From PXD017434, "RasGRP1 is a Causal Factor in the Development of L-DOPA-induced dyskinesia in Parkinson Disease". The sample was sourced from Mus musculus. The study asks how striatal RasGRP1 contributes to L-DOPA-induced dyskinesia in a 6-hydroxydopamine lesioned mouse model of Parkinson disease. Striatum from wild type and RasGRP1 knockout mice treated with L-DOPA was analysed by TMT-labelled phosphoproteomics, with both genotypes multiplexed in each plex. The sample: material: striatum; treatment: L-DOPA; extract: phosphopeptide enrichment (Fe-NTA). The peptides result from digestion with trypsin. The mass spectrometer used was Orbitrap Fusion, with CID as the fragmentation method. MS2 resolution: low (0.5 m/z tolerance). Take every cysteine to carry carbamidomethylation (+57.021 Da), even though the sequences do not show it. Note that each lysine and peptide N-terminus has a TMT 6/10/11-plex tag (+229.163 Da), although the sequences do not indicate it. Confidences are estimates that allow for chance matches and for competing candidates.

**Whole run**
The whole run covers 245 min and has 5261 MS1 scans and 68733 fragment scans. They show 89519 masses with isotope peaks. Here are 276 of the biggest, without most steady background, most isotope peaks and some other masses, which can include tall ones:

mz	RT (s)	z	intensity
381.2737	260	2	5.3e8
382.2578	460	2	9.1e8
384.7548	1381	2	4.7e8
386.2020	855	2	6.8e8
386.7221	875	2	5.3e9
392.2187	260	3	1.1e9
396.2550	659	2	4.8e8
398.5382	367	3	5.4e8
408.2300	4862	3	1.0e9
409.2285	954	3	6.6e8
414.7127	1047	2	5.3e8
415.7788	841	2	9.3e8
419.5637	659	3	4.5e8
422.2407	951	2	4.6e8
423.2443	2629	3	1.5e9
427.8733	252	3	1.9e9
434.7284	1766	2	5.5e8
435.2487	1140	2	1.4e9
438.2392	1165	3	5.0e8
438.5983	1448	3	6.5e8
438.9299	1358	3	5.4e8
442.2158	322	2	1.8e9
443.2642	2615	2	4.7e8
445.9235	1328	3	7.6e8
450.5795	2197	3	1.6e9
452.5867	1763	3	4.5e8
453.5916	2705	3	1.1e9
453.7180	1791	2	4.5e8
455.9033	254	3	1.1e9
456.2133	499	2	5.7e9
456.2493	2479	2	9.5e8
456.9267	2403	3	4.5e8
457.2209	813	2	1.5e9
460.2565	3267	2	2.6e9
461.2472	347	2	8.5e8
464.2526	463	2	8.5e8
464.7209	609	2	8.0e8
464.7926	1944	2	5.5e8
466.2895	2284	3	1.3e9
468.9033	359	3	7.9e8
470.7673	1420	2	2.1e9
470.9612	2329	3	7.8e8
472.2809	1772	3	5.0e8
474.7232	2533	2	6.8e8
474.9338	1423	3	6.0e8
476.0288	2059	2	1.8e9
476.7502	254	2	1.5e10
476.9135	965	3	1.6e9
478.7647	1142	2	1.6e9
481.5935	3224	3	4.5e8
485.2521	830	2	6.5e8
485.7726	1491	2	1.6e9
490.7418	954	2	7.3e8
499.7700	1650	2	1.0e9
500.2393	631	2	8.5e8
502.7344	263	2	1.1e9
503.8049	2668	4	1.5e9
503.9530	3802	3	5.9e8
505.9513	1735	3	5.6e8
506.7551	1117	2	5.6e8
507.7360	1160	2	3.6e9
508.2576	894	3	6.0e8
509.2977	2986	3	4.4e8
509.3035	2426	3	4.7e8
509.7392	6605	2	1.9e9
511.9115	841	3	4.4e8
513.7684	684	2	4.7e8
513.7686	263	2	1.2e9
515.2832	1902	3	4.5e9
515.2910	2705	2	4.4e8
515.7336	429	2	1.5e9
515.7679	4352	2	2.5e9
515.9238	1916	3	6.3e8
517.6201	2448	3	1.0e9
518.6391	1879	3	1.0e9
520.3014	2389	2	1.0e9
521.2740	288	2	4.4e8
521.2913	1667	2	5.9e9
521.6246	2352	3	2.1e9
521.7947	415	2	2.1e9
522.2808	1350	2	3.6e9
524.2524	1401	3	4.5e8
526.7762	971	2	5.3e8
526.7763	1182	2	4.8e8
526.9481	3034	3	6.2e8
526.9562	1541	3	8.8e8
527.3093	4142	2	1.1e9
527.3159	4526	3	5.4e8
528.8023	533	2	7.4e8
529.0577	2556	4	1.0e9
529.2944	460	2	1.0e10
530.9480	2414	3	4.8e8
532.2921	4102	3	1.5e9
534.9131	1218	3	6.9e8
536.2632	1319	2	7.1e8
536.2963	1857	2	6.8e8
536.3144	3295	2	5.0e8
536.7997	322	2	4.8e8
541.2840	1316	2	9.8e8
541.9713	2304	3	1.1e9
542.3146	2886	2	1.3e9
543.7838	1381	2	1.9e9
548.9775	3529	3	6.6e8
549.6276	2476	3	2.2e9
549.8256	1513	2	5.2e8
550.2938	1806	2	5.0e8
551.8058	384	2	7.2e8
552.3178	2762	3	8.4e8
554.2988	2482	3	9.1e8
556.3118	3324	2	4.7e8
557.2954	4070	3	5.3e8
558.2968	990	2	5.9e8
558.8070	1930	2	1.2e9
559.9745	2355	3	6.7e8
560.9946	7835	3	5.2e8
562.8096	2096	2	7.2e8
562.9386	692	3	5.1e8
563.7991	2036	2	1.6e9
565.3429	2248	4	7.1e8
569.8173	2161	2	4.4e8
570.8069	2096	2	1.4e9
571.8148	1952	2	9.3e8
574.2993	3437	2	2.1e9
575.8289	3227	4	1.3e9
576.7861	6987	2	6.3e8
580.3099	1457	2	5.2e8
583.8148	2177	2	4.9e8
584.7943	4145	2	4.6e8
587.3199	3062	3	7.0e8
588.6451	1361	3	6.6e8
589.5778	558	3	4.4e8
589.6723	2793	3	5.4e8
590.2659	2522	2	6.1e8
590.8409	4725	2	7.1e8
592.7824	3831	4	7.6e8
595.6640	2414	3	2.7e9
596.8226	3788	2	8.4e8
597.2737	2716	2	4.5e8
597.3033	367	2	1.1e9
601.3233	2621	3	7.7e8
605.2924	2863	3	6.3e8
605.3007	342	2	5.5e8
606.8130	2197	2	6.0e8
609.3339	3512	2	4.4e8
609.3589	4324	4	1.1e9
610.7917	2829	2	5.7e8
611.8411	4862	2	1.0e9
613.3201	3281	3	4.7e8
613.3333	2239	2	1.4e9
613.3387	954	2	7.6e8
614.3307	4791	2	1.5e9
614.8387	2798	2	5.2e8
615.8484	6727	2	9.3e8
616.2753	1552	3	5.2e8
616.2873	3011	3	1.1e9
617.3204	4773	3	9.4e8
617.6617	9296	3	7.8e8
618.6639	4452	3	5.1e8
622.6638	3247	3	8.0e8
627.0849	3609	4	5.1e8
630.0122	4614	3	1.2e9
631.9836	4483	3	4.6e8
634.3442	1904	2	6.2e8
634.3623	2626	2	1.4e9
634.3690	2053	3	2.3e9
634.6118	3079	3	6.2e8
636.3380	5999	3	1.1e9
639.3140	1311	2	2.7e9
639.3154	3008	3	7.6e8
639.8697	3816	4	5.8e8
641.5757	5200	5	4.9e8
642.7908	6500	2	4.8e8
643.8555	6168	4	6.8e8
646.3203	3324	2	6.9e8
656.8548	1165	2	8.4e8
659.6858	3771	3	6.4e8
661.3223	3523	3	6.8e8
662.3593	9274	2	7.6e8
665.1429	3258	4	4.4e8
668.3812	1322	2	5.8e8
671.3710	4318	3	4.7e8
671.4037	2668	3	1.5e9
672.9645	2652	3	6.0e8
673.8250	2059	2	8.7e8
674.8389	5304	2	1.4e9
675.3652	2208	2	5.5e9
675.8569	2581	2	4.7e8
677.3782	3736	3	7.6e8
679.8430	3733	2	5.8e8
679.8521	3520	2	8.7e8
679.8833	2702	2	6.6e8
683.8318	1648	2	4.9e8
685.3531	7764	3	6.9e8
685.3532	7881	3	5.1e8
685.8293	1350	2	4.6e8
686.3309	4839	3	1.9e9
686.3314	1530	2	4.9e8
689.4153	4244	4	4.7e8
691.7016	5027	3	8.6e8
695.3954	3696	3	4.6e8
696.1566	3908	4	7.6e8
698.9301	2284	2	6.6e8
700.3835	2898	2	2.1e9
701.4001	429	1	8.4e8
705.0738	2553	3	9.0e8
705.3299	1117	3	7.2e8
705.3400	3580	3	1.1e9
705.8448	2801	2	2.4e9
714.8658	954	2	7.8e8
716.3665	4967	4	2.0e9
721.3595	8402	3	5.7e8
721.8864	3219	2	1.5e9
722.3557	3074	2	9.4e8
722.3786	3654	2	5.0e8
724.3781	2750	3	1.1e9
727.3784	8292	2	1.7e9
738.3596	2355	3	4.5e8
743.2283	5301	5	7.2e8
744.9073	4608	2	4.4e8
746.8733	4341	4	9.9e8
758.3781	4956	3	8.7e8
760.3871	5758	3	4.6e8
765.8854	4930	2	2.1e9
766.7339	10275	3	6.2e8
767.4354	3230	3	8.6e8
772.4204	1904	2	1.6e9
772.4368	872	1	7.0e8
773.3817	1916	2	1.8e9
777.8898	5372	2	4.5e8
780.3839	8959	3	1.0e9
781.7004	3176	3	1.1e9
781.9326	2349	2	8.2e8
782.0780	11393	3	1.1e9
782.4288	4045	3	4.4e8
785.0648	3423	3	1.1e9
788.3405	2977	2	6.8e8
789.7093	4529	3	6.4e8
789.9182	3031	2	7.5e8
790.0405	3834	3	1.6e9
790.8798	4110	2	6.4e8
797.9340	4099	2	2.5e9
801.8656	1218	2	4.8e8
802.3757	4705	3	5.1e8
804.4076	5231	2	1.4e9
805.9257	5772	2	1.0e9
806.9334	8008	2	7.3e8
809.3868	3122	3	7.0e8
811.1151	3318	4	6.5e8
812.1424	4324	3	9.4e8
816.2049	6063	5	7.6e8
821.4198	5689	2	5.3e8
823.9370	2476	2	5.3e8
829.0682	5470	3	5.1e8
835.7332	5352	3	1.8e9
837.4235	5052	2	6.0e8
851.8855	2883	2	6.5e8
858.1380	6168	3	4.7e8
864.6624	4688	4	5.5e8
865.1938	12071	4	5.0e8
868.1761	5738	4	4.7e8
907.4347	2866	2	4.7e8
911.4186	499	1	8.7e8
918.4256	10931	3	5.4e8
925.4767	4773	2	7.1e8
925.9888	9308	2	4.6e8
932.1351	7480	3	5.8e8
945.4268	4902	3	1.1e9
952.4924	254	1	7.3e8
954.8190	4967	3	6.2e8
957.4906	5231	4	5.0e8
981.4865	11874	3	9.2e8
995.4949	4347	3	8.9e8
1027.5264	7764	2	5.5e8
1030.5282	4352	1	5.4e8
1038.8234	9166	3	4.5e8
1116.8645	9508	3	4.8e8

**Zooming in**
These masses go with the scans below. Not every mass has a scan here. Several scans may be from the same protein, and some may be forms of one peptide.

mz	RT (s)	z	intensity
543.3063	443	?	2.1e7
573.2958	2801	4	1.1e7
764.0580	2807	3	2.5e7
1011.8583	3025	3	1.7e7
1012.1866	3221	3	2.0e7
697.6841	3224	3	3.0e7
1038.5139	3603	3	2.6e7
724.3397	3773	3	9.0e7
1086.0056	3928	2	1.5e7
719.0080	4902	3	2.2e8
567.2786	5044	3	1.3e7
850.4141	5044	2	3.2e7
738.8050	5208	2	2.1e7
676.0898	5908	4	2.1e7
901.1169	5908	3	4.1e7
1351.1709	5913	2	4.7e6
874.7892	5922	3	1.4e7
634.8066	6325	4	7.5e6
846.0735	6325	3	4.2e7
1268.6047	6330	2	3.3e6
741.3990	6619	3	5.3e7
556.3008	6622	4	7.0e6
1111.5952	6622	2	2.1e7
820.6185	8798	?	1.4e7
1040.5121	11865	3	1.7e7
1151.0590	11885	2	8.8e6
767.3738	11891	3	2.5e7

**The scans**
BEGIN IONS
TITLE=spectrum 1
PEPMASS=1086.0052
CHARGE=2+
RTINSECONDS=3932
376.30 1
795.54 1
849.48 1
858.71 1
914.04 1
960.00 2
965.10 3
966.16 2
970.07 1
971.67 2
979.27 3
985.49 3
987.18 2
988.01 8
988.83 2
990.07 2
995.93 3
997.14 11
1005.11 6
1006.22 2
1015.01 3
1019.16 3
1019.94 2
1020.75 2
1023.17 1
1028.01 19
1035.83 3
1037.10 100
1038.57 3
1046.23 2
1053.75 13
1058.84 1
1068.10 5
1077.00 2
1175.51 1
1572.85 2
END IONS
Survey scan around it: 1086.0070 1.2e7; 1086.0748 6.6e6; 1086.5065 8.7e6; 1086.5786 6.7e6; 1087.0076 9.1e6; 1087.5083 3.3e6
Assignments:
- y1 +K, 376.30
- y8, 1053.75
- b7-H3PO4, 1020.75
- p-H3PO4++, 1037.10
- p-H2O++, 1077.00
Peptide matches: {"TST[+79.9663]PVRS[+79.9663]PGGSTMM[+15.9949]K": "20%", "TST[+79.9663]PVRSPGGS[+79.9663]TMM[+15.9949]K": "15%", "TST[+79.9663]PVRSPGGST[+79.9663]MM[+15.9949]K": "10%", "TS[+79.9663]TPVRS[+79.9663]PGGSTMM[+15.9949]K": "10%"}
From: Paralemmin-1 (Palm, Q9Z0P4), if the peptide is right

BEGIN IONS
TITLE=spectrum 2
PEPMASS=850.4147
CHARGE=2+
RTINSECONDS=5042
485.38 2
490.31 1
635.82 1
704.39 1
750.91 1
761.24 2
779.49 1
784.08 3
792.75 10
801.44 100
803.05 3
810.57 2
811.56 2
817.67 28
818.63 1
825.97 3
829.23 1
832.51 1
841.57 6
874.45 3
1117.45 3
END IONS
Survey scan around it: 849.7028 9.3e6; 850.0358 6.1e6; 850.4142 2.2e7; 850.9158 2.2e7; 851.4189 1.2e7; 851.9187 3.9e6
Assignments:
- y7, 817.67
- y8 +G, 874.45
- y10 +NE, 1117.45
- b3-H3PO4, 485.38
- p-H3PO4++, 801.44
- p-H2O++, 841.57
- y7 isotope, 818.63
Peptide matches: {"SVS[+79.9663]NEGLTLNNSR": "50%", "S[+79.9663]VSNEGLTLNNSR": "35%"}
From: Calmodulin-regulated spectrin-associated protein 2 (Camsap2, Q8C1B1)

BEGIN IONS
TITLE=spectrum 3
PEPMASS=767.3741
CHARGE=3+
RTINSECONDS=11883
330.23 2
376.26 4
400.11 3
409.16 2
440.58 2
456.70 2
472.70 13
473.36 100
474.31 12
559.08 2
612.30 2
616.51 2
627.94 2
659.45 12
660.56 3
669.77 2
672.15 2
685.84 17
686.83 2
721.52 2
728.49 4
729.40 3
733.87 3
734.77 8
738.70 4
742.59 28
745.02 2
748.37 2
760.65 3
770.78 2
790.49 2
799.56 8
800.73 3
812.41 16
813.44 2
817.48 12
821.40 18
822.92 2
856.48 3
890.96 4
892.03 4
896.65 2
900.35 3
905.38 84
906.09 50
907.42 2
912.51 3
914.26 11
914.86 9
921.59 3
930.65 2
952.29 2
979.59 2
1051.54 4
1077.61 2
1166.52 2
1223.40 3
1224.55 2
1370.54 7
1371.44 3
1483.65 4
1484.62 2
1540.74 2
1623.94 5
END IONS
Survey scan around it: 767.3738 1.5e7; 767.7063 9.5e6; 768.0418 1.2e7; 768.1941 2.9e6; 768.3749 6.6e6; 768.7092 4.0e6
Assignments:
- y2 +PK, 473.36
- y3 +W, 659.45
- y5 +GT, 817.48
- y7 +FI, 1077.61
- b7, 1051.54
- b8 +D, 1166.52
- b9 +G, 1223.40
- b9++, 612.30
- b10 +F, 1370.54
- b10++, 685.84
- b11 +I, 1483.65
- b11++, 742.59
- b12 +G, 1540.74
- b13++ +T, 821.40
- b14++ +W, 914.26
- y5-H2O, 799.56
- y6-H2O, 912.51
- y9-H2O++, 616.51
- b13-H2O++, 812.41
- y13++ or b14-H2O++, 905.38
- y2 isotope, 474.31
- y3 isotope, 660.56
- y5-H2O isotope, 800.73
- b9 isotope, 1224.55
- b10 isotope, 1371.44
- b11 isotope, 1484.62
Peptide matches: {"SSSMSY[+79.9663]VDGFIGTWPK": "70%", "SSSMS[+79.9663]YVDGFIGTWPK": "30%"}
From: Calmodulin-regulated spectrin-associated protein 2 (Camsap2, Q8C1B1)

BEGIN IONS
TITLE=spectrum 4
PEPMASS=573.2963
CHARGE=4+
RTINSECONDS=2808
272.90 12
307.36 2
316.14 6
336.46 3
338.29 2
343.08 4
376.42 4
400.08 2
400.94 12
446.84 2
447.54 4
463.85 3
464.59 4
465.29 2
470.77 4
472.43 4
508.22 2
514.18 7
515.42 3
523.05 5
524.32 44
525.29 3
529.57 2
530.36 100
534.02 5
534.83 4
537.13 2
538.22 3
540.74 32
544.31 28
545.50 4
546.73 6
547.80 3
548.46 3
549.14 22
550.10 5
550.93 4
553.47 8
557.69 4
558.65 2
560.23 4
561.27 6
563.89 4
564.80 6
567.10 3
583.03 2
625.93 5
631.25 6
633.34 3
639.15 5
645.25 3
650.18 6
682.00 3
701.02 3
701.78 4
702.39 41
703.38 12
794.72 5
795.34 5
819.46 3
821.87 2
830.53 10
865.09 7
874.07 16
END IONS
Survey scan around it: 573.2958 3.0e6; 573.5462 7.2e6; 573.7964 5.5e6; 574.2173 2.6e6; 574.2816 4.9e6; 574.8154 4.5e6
Assignments:
- y3 +PAK, 544.31
- y3++, 272.90
- y13+++, 530.36
- y14++ +A, 830.53
- b3 +ENS, 560.23
- b4 +A, 631.25
- b5 +A, 702.39
- b15++, 874.07
- p-H3PO4++++, 549.14
- y3 isotope, 545.50
- b5 isotope, 703.38
Peptide matches: {"ENSAAPSPGRPQSAS[+79.9663]PAK": "95%"}
From: Paralemmin-1 (Palm, Q9Z0P4)

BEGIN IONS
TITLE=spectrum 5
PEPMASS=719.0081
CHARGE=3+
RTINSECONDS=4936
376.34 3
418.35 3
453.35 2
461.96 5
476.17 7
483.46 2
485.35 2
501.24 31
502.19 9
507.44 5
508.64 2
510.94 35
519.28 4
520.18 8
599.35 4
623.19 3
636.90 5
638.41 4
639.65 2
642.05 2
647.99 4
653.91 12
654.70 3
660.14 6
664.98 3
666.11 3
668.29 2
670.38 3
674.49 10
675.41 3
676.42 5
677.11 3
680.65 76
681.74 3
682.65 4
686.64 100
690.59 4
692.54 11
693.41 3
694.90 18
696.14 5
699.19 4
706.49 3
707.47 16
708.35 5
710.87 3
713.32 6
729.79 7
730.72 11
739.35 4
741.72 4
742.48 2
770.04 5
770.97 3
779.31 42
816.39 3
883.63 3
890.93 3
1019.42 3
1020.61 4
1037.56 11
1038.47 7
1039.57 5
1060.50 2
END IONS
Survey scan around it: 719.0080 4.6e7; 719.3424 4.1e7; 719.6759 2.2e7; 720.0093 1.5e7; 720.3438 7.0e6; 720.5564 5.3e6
Assignments:
- y1 +K, 376.34
- y2 +M, 507.44
- y3 +M, 638.41
- y4 +T, 739.35
- y8, 1037.56
- y10++ +RS[+79.9663], 680.65
- y11++ +V, 730.72
- y12++ +P, 779.31
- b2 +TS, 418.35
- b3-H3PO4, 501.24
- b7-H3PO4++, 510.94
- p-H3PO4+++, 686.64
- b3-H3PO4 isotope, 502.19
- y8 isotope, 1038.47
Peptide matches: {"TST[+79.9663]PVRS[+79.9663]PGGSTMMK": "80%", "TS[+79.9663]TPVRS[+79.9663]PGGSTMMK": "10%", "T[+79.9663]STPVRS[+79.9663]PGGSTMMK": "5%"}
From: Paralemmin-1 (Palm, Q9Z0P4)

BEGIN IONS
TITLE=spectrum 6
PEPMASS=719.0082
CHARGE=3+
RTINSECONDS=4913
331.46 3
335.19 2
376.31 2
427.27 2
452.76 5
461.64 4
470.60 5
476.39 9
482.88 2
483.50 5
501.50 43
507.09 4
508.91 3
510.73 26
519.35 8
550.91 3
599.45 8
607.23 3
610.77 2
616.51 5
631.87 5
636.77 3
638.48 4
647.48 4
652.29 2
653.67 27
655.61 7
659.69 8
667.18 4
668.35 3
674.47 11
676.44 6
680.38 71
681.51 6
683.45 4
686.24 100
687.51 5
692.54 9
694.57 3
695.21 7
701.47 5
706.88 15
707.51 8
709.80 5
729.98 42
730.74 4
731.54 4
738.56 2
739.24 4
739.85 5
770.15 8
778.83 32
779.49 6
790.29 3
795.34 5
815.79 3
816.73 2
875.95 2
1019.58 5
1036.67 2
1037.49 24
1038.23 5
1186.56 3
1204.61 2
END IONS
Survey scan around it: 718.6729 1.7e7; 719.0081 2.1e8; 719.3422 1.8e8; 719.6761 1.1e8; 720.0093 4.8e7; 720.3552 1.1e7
Assignments:
- y1 +K, 376.31
- y3 +MM, 638.48
- y8, 1037.49
- y8++, 519.35
- y9 +S[+79.9663], 1204.61
- y10++ +R, 680.38
- y12++ +PV, 778.83
- b5, 795.34
- b6++ +R, 476.39
- b9++ +S[+79.9663]PG, 636.77
- y10-H3PO4++, 631.87
- y12-H2O++, 770.15
- b6-H3PO4++, 427.27
- b10-H3PO4++, 616.51
- b7-H3PO4++ or y8-NH3++, 510.73
- y12-H3PO4++ or y11++, 729.98
- p-H3PO4+++, 686.24
Peptide matches: {"TST[+79.9663]PVRS[+79.9663]PGGSTMMK": "60%", "TS[+79.9663]TPVRS[+79.9663]PGGSTMMK": "30%", "T[+79.9663]STPVRS[+79.9663]PGGSTMMK": "5%"}
From: Paralemmin-1 (Palm, Q9Z0P4)

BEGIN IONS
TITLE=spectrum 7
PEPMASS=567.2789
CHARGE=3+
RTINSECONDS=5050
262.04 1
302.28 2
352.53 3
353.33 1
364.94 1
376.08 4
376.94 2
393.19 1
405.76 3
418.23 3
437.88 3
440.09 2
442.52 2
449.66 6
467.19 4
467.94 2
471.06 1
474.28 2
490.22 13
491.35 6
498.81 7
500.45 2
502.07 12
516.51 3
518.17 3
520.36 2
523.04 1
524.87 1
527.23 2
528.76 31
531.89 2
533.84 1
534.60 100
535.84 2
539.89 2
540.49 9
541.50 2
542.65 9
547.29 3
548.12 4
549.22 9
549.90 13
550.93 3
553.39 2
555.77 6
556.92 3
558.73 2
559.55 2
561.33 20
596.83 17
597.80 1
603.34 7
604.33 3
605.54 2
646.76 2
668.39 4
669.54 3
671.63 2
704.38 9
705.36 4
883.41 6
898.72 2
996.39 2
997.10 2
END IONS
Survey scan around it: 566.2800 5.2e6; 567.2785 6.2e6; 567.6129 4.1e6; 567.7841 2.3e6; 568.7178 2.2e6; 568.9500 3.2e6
Assignments:
- y3 +NSR, 376.08
- y4 +N, 490.22
- y5 +L, 603.34
- y5++, 302.28
- y6 +T, 704.38
- y8++ +GL, 437.88
- y9++ +E, 502.07
- b6, 883.41
- b7++ +L, 498.81
- b8++ +T, 549.22
- b7-H3PO4++, 449.66
- b8-H3PO4++, 500.45
- b8-H2O++, 540.49
- b9-H2O++, 596.83
- p-H3PO4+++, 534.60
- p-H2O+++, 561.33
- y5 isotope, 604.33
- y6 isotope, 705.36
Peptide matches: {"SVS[+79.9663]NEGLTLNNSR": "65%", "S[+79.9663]VSNEGLTLNNSR": "35%"}
From: Calmodulin-regulated spectrin-associated protein 2 (Camsap2, Q8C1B1)

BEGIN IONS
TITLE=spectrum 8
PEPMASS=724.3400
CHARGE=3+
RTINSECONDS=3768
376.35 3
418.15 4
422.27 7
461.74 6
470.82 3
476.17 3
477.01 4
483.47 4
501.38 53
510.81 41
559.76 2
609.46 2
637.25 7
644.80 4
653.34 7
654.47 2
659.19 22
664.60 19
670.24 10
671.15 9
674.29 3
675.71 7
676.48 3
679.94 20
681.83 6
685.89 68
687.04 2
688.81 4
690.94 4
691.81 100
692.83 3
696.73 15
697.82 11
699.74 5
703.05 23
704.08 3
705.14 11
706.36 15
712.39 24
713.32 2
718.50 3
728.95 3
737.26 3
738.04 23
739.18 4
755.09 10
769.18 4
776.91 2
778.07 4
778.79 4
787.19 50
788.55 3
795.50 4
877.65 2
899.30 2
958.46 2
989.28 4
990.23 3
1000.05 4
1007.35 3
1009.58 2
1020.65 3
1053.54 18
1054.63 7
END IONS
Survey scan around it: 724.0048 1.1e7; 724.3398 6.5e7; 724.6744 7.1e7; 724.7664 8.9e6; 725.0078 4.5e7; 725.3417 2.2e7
Assignments:
- y1 +K, 376.35
- y8, 1053.54
- y12++, 787.19
- b2 +TS, 418.15
- b5 +T[+79.9663]PV, 795.50
- y10-H2O++, 679.94
- b3-H3PO4, 501.38
- b7-H3PO4++, 510.81
- p-H3PO4+++, 691.81
- y8 isotope, 1054.63
Peptide matches: {"TST[+79.9663]PVRS[+79.9663]PGGSTMM[+15.9949]K": "45%", "TST[+79.9663]PVRS[+79.9663]PGGSTM[+15.9949]MK": "40%", "TS[+79.9663]TPVRS[+79.9663]PGGSTM[+15.9949]MK": "5%"}
From: Paralemmin-1 (Palm, Q9Z0P4)

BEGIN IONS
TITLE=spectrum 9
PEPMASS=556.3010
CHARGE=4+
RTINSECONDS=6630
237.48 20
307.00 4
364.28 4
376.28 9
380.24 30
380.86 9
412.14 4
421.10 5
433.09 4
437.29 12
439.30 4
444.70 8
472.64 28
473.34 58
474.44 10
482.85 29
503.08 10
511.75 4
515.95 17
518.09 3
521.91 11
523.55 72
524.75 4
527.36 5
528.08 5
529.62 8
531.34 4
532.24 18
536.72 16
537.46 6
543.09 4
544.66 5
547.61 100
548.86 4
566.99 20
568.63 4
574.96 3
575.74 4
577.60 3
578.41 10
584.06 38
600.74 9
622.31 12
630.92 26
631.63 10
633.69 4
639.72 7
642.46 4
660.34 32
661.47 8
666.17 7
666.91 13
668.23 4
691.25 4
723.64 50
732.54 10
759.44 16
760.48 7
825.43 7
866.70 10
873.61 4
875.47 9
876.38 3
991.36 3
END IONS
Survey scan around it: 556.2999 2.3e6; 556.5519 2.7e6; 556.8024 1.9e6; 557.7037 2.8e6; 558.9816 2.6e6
Assignments:
- y1 +K, 376.28
- y2 +P, 473.34
- y2++, 237.48
- y8++, 575.74
- y11++ +NAQ, 732.54
- b4, 660.34
- b5 +V, 759.44
- b6 +N, 873.61
- b8++ +AQ, 536.72
- b9++ +Q, 600.74
- y8-H2O++, 566.99
- y9-H2O++, 630.92
- y11-H2O++, 723.64
- b14-H2O++, 866.70
- b14++ or b15-H3PO4++, 875.47
- p-H3PO4++++, 532.24
- y2 isotope, 474.44
- b4 isotope, 661.47
- b5 isotope, 760.48
Peptide matches: {"SETLVNAQQT[+79.9663]PLGTPK": "85%", "SETLVNAQQTPLGT[+79.9663]PK": "15%"}
From: Paralemmin-1 (Palm, Q9Z0P4)

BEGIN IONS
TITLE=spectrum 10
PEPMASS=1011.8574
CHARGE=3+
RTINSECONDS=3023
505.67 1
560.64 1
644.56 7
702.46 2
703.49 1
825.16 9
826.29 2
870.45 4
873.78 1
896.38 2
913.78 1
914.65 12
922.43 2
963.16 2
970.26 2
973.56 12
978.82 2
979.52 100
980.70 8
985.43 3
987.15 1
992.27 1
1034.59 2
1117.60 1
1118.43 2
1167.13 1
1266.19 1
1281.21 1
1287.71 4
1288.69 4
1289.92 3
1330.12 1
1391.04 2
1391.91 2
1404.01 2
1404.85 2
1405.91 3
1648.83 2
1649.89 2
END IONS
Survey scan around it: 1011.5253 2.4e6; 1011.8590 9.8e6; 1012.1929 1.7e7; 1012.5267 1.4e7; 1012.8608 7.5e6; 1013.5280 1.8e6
Assignments:
- y7, 1287.71
- y7++, 644.56
- y16++, 1118.43
- y12-H2O++, 870.45
- b15-H3PO4, 1648.83
- b15-H3PO4++, 825.16
- p-H3PO4+++, 979.52
Peptide matches: {"ENSAAPS[+79.9663]PGRPQSASPAKEEQK": "40%", "ENSAAPSPGRPQSAS[+79.9663]PAKEEQK": "35%", "ENSAAPSPGRPQS[+79.9663]ASPAKEEQK": "10%"}
From: Paralemmin-1 (Palm, Q9Z0P4)

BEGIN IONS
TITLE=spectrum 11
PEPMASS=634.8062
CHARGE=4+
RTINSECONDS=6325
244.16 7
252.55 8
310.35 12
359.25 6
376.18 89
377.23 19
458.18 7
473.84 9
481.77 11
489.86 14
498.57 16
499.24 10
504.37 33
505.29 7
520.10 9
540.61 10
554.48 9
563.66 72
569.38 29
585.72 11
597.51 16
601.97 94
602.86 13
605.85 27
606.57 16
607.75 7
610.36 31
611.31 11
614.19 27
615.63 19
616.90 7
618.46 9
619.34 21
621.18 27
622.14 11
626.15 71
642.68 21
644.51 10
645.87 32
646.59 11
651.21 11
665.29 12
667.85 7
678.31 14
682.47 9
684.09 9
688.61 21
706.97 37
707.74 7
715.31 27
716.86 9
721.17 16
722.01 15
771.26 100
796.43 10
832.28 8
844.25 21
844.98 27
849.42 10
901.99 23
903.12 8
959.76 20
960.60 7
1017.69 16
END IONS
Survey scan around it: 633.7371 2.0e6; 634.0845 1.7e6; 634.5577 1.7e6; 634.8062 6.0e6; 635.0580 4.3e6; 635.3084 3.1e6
Assignments:
- y1 +K, 376.18
- y2 +Q, 504.37
- y3 +D, 619.34
- y3++, 310.35
- y5 +DD, 849.42
- b2 +LD, 458.18
- b4 +GE, 644.51
- b7++ +S[+79.9663]DK, 642.68
- b8++ +E, 706.97
- b9++ +Q, 771.26
- b10++ +F, 844.25
- b11++ +D, 901.99
- b12++ +D, 959.76
- y1-NH3, 359.25
- y5-NH3, 832.28
- p-H3PO4++++, 610.36
- y1 isotope, 377.23
- y2 isotope, 505.29
Peptide matches: {"LDGES[+79.9663]DKEQFDDDQK": "99%"}
From: Calmodulin-regulated spectrin-associated protein 2 (Camsap2, Q8C1B1)

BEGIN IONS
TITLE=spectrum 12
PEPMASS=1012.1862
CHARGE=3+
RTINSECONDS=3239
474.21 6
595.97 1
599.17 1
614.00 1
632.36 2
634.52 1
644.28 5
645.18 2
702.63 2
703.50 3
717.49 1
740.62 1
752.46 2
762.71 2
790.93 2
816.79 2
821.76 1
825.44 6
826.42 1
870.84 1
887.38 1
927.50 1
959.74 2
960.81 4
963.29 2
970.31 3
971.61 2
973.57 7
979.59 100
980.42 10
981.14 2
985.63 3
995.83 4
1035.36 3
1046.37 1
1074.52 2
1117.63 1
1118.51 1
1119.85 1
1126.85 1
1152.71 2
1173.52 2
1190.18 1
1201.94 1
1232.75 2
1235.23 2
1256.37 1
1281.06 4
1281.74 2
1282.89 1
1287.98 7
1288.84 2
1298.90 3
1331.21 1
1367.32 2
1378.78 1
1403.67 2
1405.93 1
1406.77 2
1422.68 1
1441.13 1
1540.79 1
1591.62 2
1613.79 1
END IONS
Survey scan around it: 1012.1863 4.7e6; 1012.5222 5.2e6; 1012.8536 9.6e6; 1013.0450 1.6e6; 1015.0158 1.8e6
Assignments:
- y7, 1287.98
- b2 +EN[+0.9840], 474.21
- b5 +SAA, 703.50
- b15-H3PO4++, 825.44
- b19-H3PO4++, 1152.71
- p-H3PO4+++, 979.59
- y7 isotope, 1288.84
Peptide matches: {"EN[+0.9840]SAAPSPGRPQS[+79.9663]ASPAKEEQK": "65%"}
From: Paralemmin-1 (Palm, Q9Z0P4), if the peptide is right

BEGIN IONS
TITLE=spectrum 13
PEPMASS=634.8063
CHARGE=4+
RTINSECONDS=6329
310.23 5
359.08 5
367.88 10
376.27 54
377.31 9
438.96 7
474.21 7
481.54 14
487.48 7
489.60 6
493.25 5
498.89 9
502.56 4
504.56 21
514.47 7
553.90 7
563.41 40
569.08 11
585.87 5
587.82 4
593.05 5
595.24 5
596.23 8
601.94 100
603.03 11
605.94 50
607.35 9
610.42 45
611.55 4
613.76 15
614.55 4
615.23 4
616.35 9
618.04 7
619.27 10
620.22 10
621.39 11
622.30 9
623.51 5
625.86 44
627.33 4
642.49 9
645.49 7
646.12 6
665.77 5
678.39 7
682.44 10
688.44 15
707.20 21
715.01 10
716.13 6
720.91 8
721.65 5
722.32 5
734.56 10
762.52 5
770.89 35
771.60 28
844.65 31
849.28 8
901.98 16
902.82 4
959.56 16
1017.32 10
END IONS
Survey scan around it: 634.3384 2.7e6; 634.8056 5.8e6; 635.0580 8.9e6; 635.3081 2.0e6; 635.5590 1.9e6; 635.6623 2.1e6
The same precursor as scan 11 and at about the same time. Shared peaks include scan 11's b9++, b10++, b11++, b12++, y1, y2, y3 and y5.
Assignments:
- y1 +K, 376.27
- y2 +Q, 504.56
- y3 +D, 619.27
- y4 +D, 734.56
- y4++, 367.88
- y5 +D, 849.28
- y6++ +F, 498.89
- b7++, 642.49
- b8++ +E, 707.20
- b9++ +Q, 770.89
- b10++ +F, 844.65
- b11++ +D, 901.98
- b12++ +D, 959.56
- b13++ +D, 1017.32
- a4, 616.35
- p-H3PO4++++, 610.42
- y1 isotope, 377.31
Peptide matches: {"LDGES[+79.9663]DKEQFDDDQK": "99%"}
From: Calmodulin-regulated spectrin-associated protein 2 (Camsap2, Q8C1B1)

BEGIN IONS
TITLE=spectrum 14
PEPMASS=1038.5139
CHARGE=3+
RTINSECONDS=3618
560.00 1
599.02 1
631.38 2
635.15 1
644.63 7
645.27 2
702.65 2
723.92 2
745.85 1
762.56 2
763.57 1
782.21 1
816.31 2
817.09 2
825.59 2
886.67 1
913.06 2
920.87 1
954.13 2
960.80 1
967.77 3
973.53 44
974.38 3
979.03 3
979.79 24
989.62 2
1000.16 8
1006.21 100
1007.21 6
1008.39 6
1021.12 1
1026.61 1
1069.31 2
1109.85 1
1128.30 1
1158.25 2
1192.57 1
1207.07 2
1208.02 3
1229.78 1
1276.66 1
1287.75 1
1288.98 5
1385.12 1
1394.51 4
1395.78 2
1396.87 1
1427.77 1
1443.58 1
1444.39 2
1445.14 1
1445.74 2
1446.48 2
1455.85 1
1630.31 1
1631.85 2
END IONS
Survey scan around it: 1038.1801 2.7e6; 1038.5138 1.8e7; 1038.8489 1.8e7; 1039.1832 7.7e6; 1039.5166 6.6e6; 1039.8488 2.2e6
Assignments:
- y7++, 644.63
- y17++, 1207.07
- b12-H3PO4++, 702.65
- p-H3PO4+++, 1006.21
Peptide matches: {"ENSAAPS[+79.9663]PGRPQSAS[+79.9663]PAKEEQK": "45%", "ENSAAPSPGRPQS[+79.9663]AS[+79.9663]PAKEEQK": "40%"}
From: Paralemmin-1 (Palm, Q9Z0P4)

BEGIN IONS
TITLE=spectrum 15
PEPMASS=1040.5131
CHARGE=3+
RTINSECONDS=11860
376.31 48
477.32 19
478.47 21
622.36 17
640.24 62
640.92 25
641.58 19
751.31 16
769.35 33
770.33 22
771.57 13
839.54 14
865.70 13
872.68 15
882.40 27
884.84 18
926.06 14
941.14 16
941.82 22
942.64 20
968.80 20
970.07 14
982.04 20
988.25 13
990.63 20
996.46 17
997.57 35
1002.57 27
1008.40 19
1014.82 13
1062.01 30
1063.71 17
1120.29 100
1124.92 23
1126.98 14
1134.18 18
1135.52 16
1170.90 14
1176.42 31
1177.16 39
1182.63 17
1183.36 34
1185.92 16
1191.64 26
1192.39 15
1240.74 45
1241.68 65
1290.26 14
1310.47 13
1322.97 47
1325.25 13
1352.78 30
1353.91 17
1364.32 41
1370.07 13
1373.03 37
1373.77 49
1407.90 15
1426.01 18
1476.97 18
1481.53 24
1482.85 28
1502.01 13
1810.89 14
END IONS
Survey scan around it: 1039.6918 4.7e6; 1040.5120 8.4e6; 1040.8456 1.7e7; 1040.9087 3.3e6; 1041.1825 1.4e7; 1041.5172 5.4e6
Assignments:
- y1 +K, 376.31
- y2 +T, 477.32
- y3 +Y, 640.24
- y4 +E, 769.35
- y5 +L, 882.40
- y9, 1310.47
- y13++, 884.84
- b9, 1352.78
- b10 +E, 1481.53
- b14++, 970.07
- b18++, 1176.42
- b19++ +E, 1240.74
- b21++ +YT, 1373.03
- y3-H2O, 622.36
- y4-H2O, 751.31
- y19-H3PO4++, 1182.63
- b12-H2O++, 839.54
- b18-H3PO4++, 1126.98
- b19-H3PO4++, 1191.64
- b9 isotope, 1353.91
Peptide matches: {"QWNLTS[+79.9663]PSEETLNEGEILEYTK": "65%", "QWNLTSPS[+79.9663]EETLNEGEILEYTK": "25%", "QWNLTSPSEET[+79.9663]LNEGEILEYTK": "5%"}
From: Calmodulin-regulated spectrin-associated protein 2 (Camsap2, Q8C1B1)

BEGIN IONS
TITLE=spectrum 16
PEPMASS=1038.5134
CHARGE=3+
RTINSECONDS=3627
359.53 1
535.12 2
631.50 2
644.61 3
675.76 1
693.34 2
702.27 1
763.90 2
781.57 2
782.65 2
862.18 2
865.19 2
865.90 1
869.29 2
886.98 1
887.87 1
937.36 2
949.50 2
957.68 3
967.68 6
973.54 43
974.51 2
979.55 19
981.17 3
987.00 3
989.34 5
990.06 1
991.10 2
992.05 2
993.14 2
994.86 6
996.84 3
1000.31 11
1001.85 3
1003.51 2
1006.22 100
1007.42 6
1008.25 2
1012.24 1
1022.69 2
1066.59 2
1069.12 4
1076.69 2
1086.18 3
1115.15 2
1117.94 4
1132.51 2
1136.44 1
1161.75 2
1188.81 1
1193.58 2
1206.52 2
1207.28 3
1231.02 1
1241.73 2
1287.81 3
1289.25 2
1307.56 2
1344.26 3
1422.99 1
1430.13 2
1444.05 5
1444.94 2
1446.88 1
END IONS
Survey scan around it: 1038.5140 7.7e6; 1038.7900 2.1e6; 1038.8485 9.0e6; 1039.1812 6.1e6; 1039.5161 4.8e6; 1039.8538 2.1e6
Assignments:
- y7, 1287.81
- y7++, 644.61
- b9-H3PO4, 1022.69
- b14-H3PO4++, 781.57
- p-H3PO4+++, 1006.22
Peptide matches: {"ENSAAPS[+79.9663]PGRPQSAS[+79.9663]PAKEEQK": "45%", "ENS[+79.9663]AAPSPGRPQSAS[+79.9663]PAKEEQK": "20%", "ENSAAPSPGRPQS[+79.9663]AS[+79.9663]PAKEEQK": "10%", "ENSAAPS[+79.9663]PGRPQS[+79.9663]ASPAKEEQK": "5%"}
From: Paralemmin-1 (Palm, Q9Z0P4)

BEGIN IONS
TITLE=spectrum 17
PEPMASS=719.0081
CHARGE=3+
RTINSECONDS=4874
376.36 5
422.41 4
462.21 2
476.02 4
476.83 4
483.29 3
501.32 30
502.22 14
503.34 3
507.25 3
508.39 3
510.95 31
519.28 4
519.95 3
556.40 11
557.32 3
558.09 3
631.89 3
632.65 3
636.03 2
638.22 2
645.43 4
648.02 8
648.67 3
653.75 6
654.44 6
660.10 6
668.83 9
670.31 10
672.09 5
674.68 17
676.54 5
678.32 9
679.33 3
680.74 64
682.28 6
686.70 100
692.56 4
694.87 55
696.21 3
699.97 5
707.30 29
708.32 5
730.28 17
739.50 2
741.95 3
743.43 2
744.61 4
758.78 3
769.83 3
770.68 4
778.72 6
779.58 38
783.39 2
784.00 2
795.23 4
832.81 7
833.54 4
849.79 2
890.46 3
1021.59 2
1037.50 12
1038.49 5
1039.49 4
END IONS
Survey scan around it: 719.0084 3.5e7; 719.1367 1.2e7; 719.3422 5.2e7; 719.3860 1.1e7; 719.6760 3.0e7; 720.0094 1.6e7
Assignments:
- y1 +K, 376.36
- y2 +M, 507.25
- y3 +M, 638.22
- y4 +T, 739.50
- y8, 1037.50
- y10++ +RS[+79.9663], 680.74
- b4, 696.21
- b3-H3PO4, 501.32
- b4-H2O, 678.32
- b7-H3PO4++, 510.95
- b11-H3PO4++, 660.10
- y11++ or y12-H3PO4++, 730.28
- p-H3PO4+++, 686.70
- b3-H3PO4 isotope, 502.22
- b4-H2O isotope, 679.33
- y8 isotope, 1038.49
Peptide matches: {"TST[+79.9663]PVRS[+79.9663]PGGSTMMK": "25%", "TST[+79.9663]PVRSPGGS[+79.9663]TMMK": "20%", "TS[+79.9663]TPVRS[+79.9663]PGGSTMMK": "15%", "TS[+79.9663]TPVRSPGGS[+79.9663]TMMK": "10%"}
From: Paralemmin-1 (Palm, Q9Z0P4), if the peptide is right

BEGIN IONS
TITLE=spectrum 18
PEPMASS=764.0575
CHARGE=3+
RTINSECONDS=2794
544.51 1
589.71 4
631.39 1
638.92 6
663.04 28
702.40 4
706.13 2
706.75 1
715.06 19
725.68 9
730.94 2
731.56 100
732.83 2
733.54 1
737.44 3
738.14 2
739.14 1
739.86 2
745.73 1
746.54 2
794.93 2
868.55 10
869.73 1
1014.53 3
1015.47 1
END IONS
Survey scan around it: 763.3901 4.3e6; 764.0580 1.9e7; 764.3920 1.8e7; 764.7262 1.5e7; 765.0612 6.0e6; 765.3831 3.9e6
Assignments:
- y8, 1014.53
- y11++ +PGR, 663.04
- y12-H2O++, 737.44
- b7-H3PO4, 868.55
- b10-H3PO4++, 589.71
- p-H3PO4+++, 731.56
- b7-H3PO4 isotope, 869.73
- y8 isotope, 1015.47
Peptide matches: {"ENSAAPS[+79.9663]PGRPQSASPAK": "75%", "ENS[+79.9663]AAPSPGRPQSASPAK": "15%"}
From: Paralemmin-1 (Palm, Q9Z0P4)

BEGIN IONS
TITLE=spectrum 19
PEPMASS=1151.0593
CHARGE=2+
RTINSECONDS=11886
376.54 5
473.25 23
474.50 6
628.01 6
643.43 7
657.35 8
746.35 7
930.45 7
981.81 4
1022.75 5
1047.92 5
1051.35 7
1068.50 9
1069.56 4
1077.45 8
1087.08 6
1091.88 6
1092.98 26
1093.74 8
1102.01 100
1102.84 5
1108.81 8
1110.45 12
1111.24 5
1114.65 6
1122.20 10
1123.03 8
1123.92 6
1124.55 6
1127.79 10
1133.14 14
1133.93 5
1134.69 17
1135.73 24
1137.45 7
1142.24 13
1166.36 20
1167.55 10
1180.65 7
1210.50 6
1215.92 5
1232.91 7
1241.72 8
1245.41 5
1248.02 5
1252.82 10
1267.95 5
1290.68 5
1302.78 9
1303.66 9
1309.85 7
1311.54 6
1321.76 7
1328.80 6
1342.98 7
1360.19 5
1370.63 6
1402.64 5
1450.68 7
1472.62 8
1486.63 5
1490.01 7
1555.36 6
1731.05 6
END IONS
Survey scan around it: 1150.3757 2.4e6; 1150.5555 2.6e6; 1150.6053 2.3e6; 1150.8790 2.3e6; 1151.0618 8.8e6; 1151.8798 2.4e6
Assignments:
- y6, 930.45
- y7 +F, 1077.45
- y8 +G, 1134.69
- b7, 1051.35
- b8 +D, 1166.36
- b10 +GF, 1370.63
- b8-H3PO4, 1068.50
- y2 or b3-H2O, 473.25
- p-H3PO4++, 1102.01
- b8-H3PO4 isotope, 1069.56
- b8 isotope, 1167.55
Peptide matches: {"SSSMS[+79.9663]YVDGFIGTWPK via the M+1 peak": "20%", "S[+79.9663]SSMSYVDGFIGTWPK via the M+1 peak": "15%", "SSS[+79.9663]MSYVDGFIGTWPK via the M+1 peak": "15%", "SS[+79.9663]SMSYVDGFIGTWPK via the M+1 peak": "15%"}
From: Calmodulin-regulated spectrin-associated protein 2 (Camsap2, Q8C1B1), if the peptide is right

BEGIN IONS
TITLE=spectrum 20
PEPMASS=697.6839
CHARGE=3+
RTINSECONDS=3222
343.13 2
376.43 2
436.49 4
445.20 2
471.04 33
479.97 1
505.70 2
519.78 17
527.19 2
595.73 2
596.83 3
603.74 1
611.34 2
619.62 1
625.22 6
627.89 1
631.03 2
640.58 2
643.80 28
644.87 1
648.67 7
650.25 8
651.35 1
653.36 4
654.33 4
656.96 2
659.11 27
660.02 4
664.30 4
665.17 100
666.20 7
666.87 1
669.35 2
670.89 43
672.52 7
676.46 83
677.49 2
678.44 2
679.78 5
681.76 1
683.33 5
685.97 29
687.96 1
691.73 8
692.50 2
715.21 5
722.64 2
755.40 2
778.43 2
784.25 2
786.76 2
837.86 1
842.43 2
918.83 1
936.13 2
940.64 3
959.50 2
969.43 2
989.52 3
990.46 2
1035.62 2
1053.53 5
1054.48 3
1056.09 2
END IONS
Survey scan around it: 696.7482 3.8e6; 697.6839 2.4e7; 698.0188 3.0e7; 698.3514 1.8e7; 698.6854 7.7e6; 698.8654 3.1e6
Assignments:
- y1 +K, 376.43
- y3 +MM[+15.9949], 654.33
- y4 +T, 755.40
- y8, 1053.53
- y8++, 527.19
- b9++, 596.83
- b7-H3PO4, 940.64
- b7-H3PO4++, 471.04
- b7++ or b8-H3PO4++, 519.78
- p-H3PO4+++, 665.17
- y8 isotope, 1054.48
Peptide matches: {"TSTPVRS[+79.9663]PGGSTMM[+15.9949]K": "50%", "TSTPVRS[+79.9663]PGGSTM[+15.9949]MK": "35%", "TST[+79.9663]PVRSPGGSTM[+15.9949]MK": "5%"}
From: Paralemmin-1 (Palm, Q9Z0P4)

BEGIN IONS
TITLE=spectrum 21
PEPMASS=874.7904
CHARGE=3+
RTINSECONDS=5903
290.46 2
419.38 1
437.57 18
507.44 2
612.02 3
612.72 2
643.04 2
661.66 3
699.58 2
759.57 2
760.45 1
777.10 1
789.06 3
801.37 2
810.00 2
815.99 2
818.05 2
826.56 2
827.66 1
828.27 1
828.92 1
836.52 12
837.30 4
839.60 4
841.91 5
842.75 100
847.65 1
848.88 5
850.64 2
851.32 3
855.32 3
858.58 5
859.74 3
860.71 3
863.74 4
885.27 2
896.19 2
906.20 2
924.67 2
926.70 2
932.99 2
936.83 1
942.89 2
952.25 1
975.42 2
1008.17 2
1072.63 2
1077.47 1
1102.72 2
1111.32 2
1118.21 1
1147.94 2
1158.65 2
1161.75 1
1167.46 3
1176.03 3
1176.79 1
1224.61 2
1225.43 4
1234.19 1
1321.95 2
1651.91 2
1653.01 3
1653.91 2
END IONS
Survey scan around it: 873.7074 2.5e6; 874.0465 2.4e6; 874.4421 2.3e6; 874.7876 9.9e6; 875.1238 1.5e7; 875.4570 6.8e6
Assignments:
- y9++, 661.66
- b17++, 1167.46
- b18-H3PO4++, 1176.03
- y5++ or b6++, 437.57
Peptide matches: {"SETLVNAQQTPLGT[+79.9663]PKEN[+0.9840]R": "65%"}
From: Paralemmin-1 (Palm, Q9Z0P4), if the peptide is right

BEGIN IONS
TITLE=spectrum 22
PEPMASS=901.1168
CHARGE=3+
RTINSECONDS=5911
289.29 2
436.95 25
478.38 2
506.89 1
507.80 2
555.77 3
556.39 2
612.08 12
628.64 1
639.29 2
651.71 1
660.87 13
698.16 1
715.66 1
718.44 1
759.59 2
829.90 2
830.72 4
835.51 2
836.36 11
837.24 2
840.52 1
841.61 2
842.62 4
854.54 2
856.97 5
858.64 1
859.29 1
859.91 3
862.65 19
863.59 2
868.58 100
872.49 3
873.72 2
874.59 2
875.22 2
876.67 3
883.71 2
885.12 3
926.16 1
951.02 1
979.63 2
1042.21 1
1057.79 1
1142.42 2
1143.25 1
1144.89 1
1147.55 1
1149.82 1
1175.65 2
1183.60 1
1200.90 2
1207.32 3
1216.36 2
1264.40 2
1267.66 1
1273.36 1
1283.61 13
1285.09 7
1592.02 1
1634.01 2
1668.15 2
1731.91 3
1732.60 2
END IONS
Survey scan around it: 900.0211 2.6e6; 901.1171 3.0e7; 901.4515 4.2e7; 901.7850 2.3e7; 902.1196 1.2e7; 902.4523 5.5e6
Assignments:
- y5, 872.49
- y5++, 436.95
- y7++ +GT[+79.9663], 555.77
- y9++ +PL, 660.87
- b5, 759.59
- b9, 1200.90
- b17++, 1207.32
- y5-H2O, 854.54
- y6-H3PO4++, 478.38
- y9-H3PO4++, 612.08
- y12-H3PO4++, 830.72
- b10-H3PO4, 1283.61
- b14-H3PO4, 1731.91
- p-H3PO4+++, 868.58
Peptide matches: {"SETLVNAQQT[+79.9663]PLGT[+79.9663]PKENR": "95%"}
From: Paralemmin-1 (Palm, Q9Z0P4)

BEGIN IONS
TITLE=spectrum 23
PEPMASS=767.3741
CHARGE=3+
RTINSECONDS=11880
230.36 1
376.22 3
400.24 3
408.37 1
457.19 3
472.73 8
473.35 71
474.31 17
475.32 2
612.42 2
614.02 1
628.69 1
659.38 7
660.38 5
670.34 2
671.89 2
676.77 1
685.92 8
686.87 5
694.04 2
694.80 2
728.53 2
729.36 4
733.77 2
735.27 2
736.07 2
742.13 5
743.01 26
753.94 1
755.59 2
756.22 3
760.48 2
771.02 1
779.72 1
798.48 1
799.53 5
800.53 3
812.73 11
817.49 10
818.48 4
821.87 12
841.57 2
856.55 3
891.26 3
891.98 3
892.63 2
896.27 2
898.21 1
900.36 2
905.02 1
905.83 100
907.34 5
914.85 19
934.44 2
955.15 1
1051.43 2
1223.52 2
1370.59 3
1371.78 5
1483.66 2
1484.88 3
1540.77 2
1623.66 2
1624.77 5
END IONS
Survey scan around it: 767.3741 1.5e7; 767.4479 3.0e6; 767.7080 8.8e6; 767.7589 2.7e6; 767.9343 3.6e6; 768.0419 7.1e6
Assignments:
- y2 +PK, 473.35
- y3 +W, 659.38
- y4 +T, 760.48
- y5 +G, 817.49
- y13++, 905.83
- b7, 1051.43
- b9 +DG, 1223.52
- b9++, 612.42
- b10 +F, 1370.59
- b10++, 685.92
- b11 +I, 1483.66
- b14++ +GTW, 914.85
- y5-H2O, 799.53
- b13-H2O, 1623.66
- b13-H2O++ or b13-NH3++, 812.73
- y2 isotope, 474.31
- y5 isotope, 818.48
Peptide matches: {"SSSMSY[+79.9663]VDGFIGTWPK": "75%", "SSSMS[+79.9663]YVDGFIGTWPK": "20%"}
From: Calmodulin-regulated spectrin-associated protein 2 (Camsap2, Q8C1B1)

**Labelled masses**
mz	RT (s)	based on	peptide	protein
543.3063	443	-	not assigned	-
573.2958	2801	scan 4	ENSAAPSPGRPQSAS[+79.9663]PAK	Palm
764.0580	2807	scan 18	ENSAAPS[+79.9663]PGRPQSASPAK (site uncertain)	Palm
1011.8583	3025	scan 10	ENSAAPS[+79.9663]PGRPQSASPAKEEQK (site uncertain)	Palm
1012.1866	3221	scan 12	EN[+0.9840]SAAPSPGRPQS[+79.9663]ASPAKEEQK (uncertain)	Palm, if the peptide is right
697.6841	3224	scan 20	TSTPVRS[+79.9663]PGGSTMM[+15.9949]K (site uncertain)	Palm
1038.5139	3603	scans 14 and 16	ENSAAPS[+79.9663]PGRPQSAS[+79.9663]PAKEEQK (site uncertain)	Palm
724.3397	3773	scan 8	TST[+79.9663]PVRS[+79.9663]PGGSTMM[+15.9949]K (site uncertain)	Palm
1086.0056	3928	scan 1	TST[+79.9663]PVRS[+79.9663]PGGSTMM[+15.9949]K (only a guess)	Palm, if the peptide is right
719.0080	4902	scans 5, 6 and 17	TST[+79.9663]PVRS[+79.9663]PGGSTMMK (site uncertain)	Palm
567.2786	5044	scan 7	SVS[+79.9663]NEGLTLNNSR (site uncertain)	Camsap2
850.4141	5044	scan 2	SVS[+79.9663]NEGLTLNNSR (site uncertain)	Camsap2
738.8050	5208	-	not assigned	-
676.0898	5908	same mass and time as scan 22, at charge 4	SETLVNAQQT[+79.9663]PLGT[+79.9663]PKENR	Palm
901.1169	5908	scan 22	SETLVNAQQT[+79.9663]PLGT[+79.9663]PKENR	Palm
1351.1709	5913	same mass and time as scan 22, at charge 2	SETLVNAQQT[+79.9663]PLGT[+79.9663]PKENR	Palm
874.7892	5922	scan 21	SETLVNAQQTPLGT[+79.9663]PKEN[+0.9840]R (uncertain)	Palm, if the peptide is right
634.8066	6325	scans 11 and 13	LDGES[+79.9663]DKEQFDDDQK	Camsap2
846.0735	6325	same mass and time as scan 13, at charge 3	LDGES[+79.9663]DKEQFDDDQK	Camsap2
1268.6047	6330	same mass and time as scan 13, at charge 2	LDGES[+79.9663]DKEQFDDDQK	Camsap2
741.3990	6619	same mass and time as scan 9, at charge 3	SETLVNAQQT[+79.9663]PLGTPK (site uncertain)	Palm
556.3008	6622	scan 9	SETLVNAQQT[+79.9663]PLGTPK (site uncertain)	Palm
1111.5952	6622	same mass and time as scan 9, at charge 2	SETLVNAQQT[+79.9663]PLGTPK (site uncertain)	Palm
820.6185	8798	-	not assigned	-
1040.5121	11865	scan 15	QWNLTS[+79.9663]PSEETLNEGEILEYTK (site uncertain)	Camsap2
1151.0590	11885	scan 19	SSSMS[+79.9663]YVDGFIGTWPK via the M+1 peak (only a guess)	Camsap2, if the peptide is right
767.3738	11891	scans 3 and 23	SSSMSY[+79.9663]VDGFIGTWPK (site uncertain)	Camsap2

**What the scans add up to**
- Scans 2, 3, 7, 11, 13, 15 and 23: 4 peptides of Calmodulin-regulated spectrin-associated protein 2 (Camsap2, Q8C1B1). These scans cover residues 389-404, 437-449, 846-867 and 1116-1130 of its 1461 residues. Scan 19 may belong here too.
- Scans 4, 5, 6, 8, 9, 10, 14, 16, 18, 20 and 22: 5 peptides of Paralemmin-1 (Palm, Q9Z0P4). These scans cover residues 110-165 of its 383 residues. Scans 1, 12, 17 and 21 may belong here too.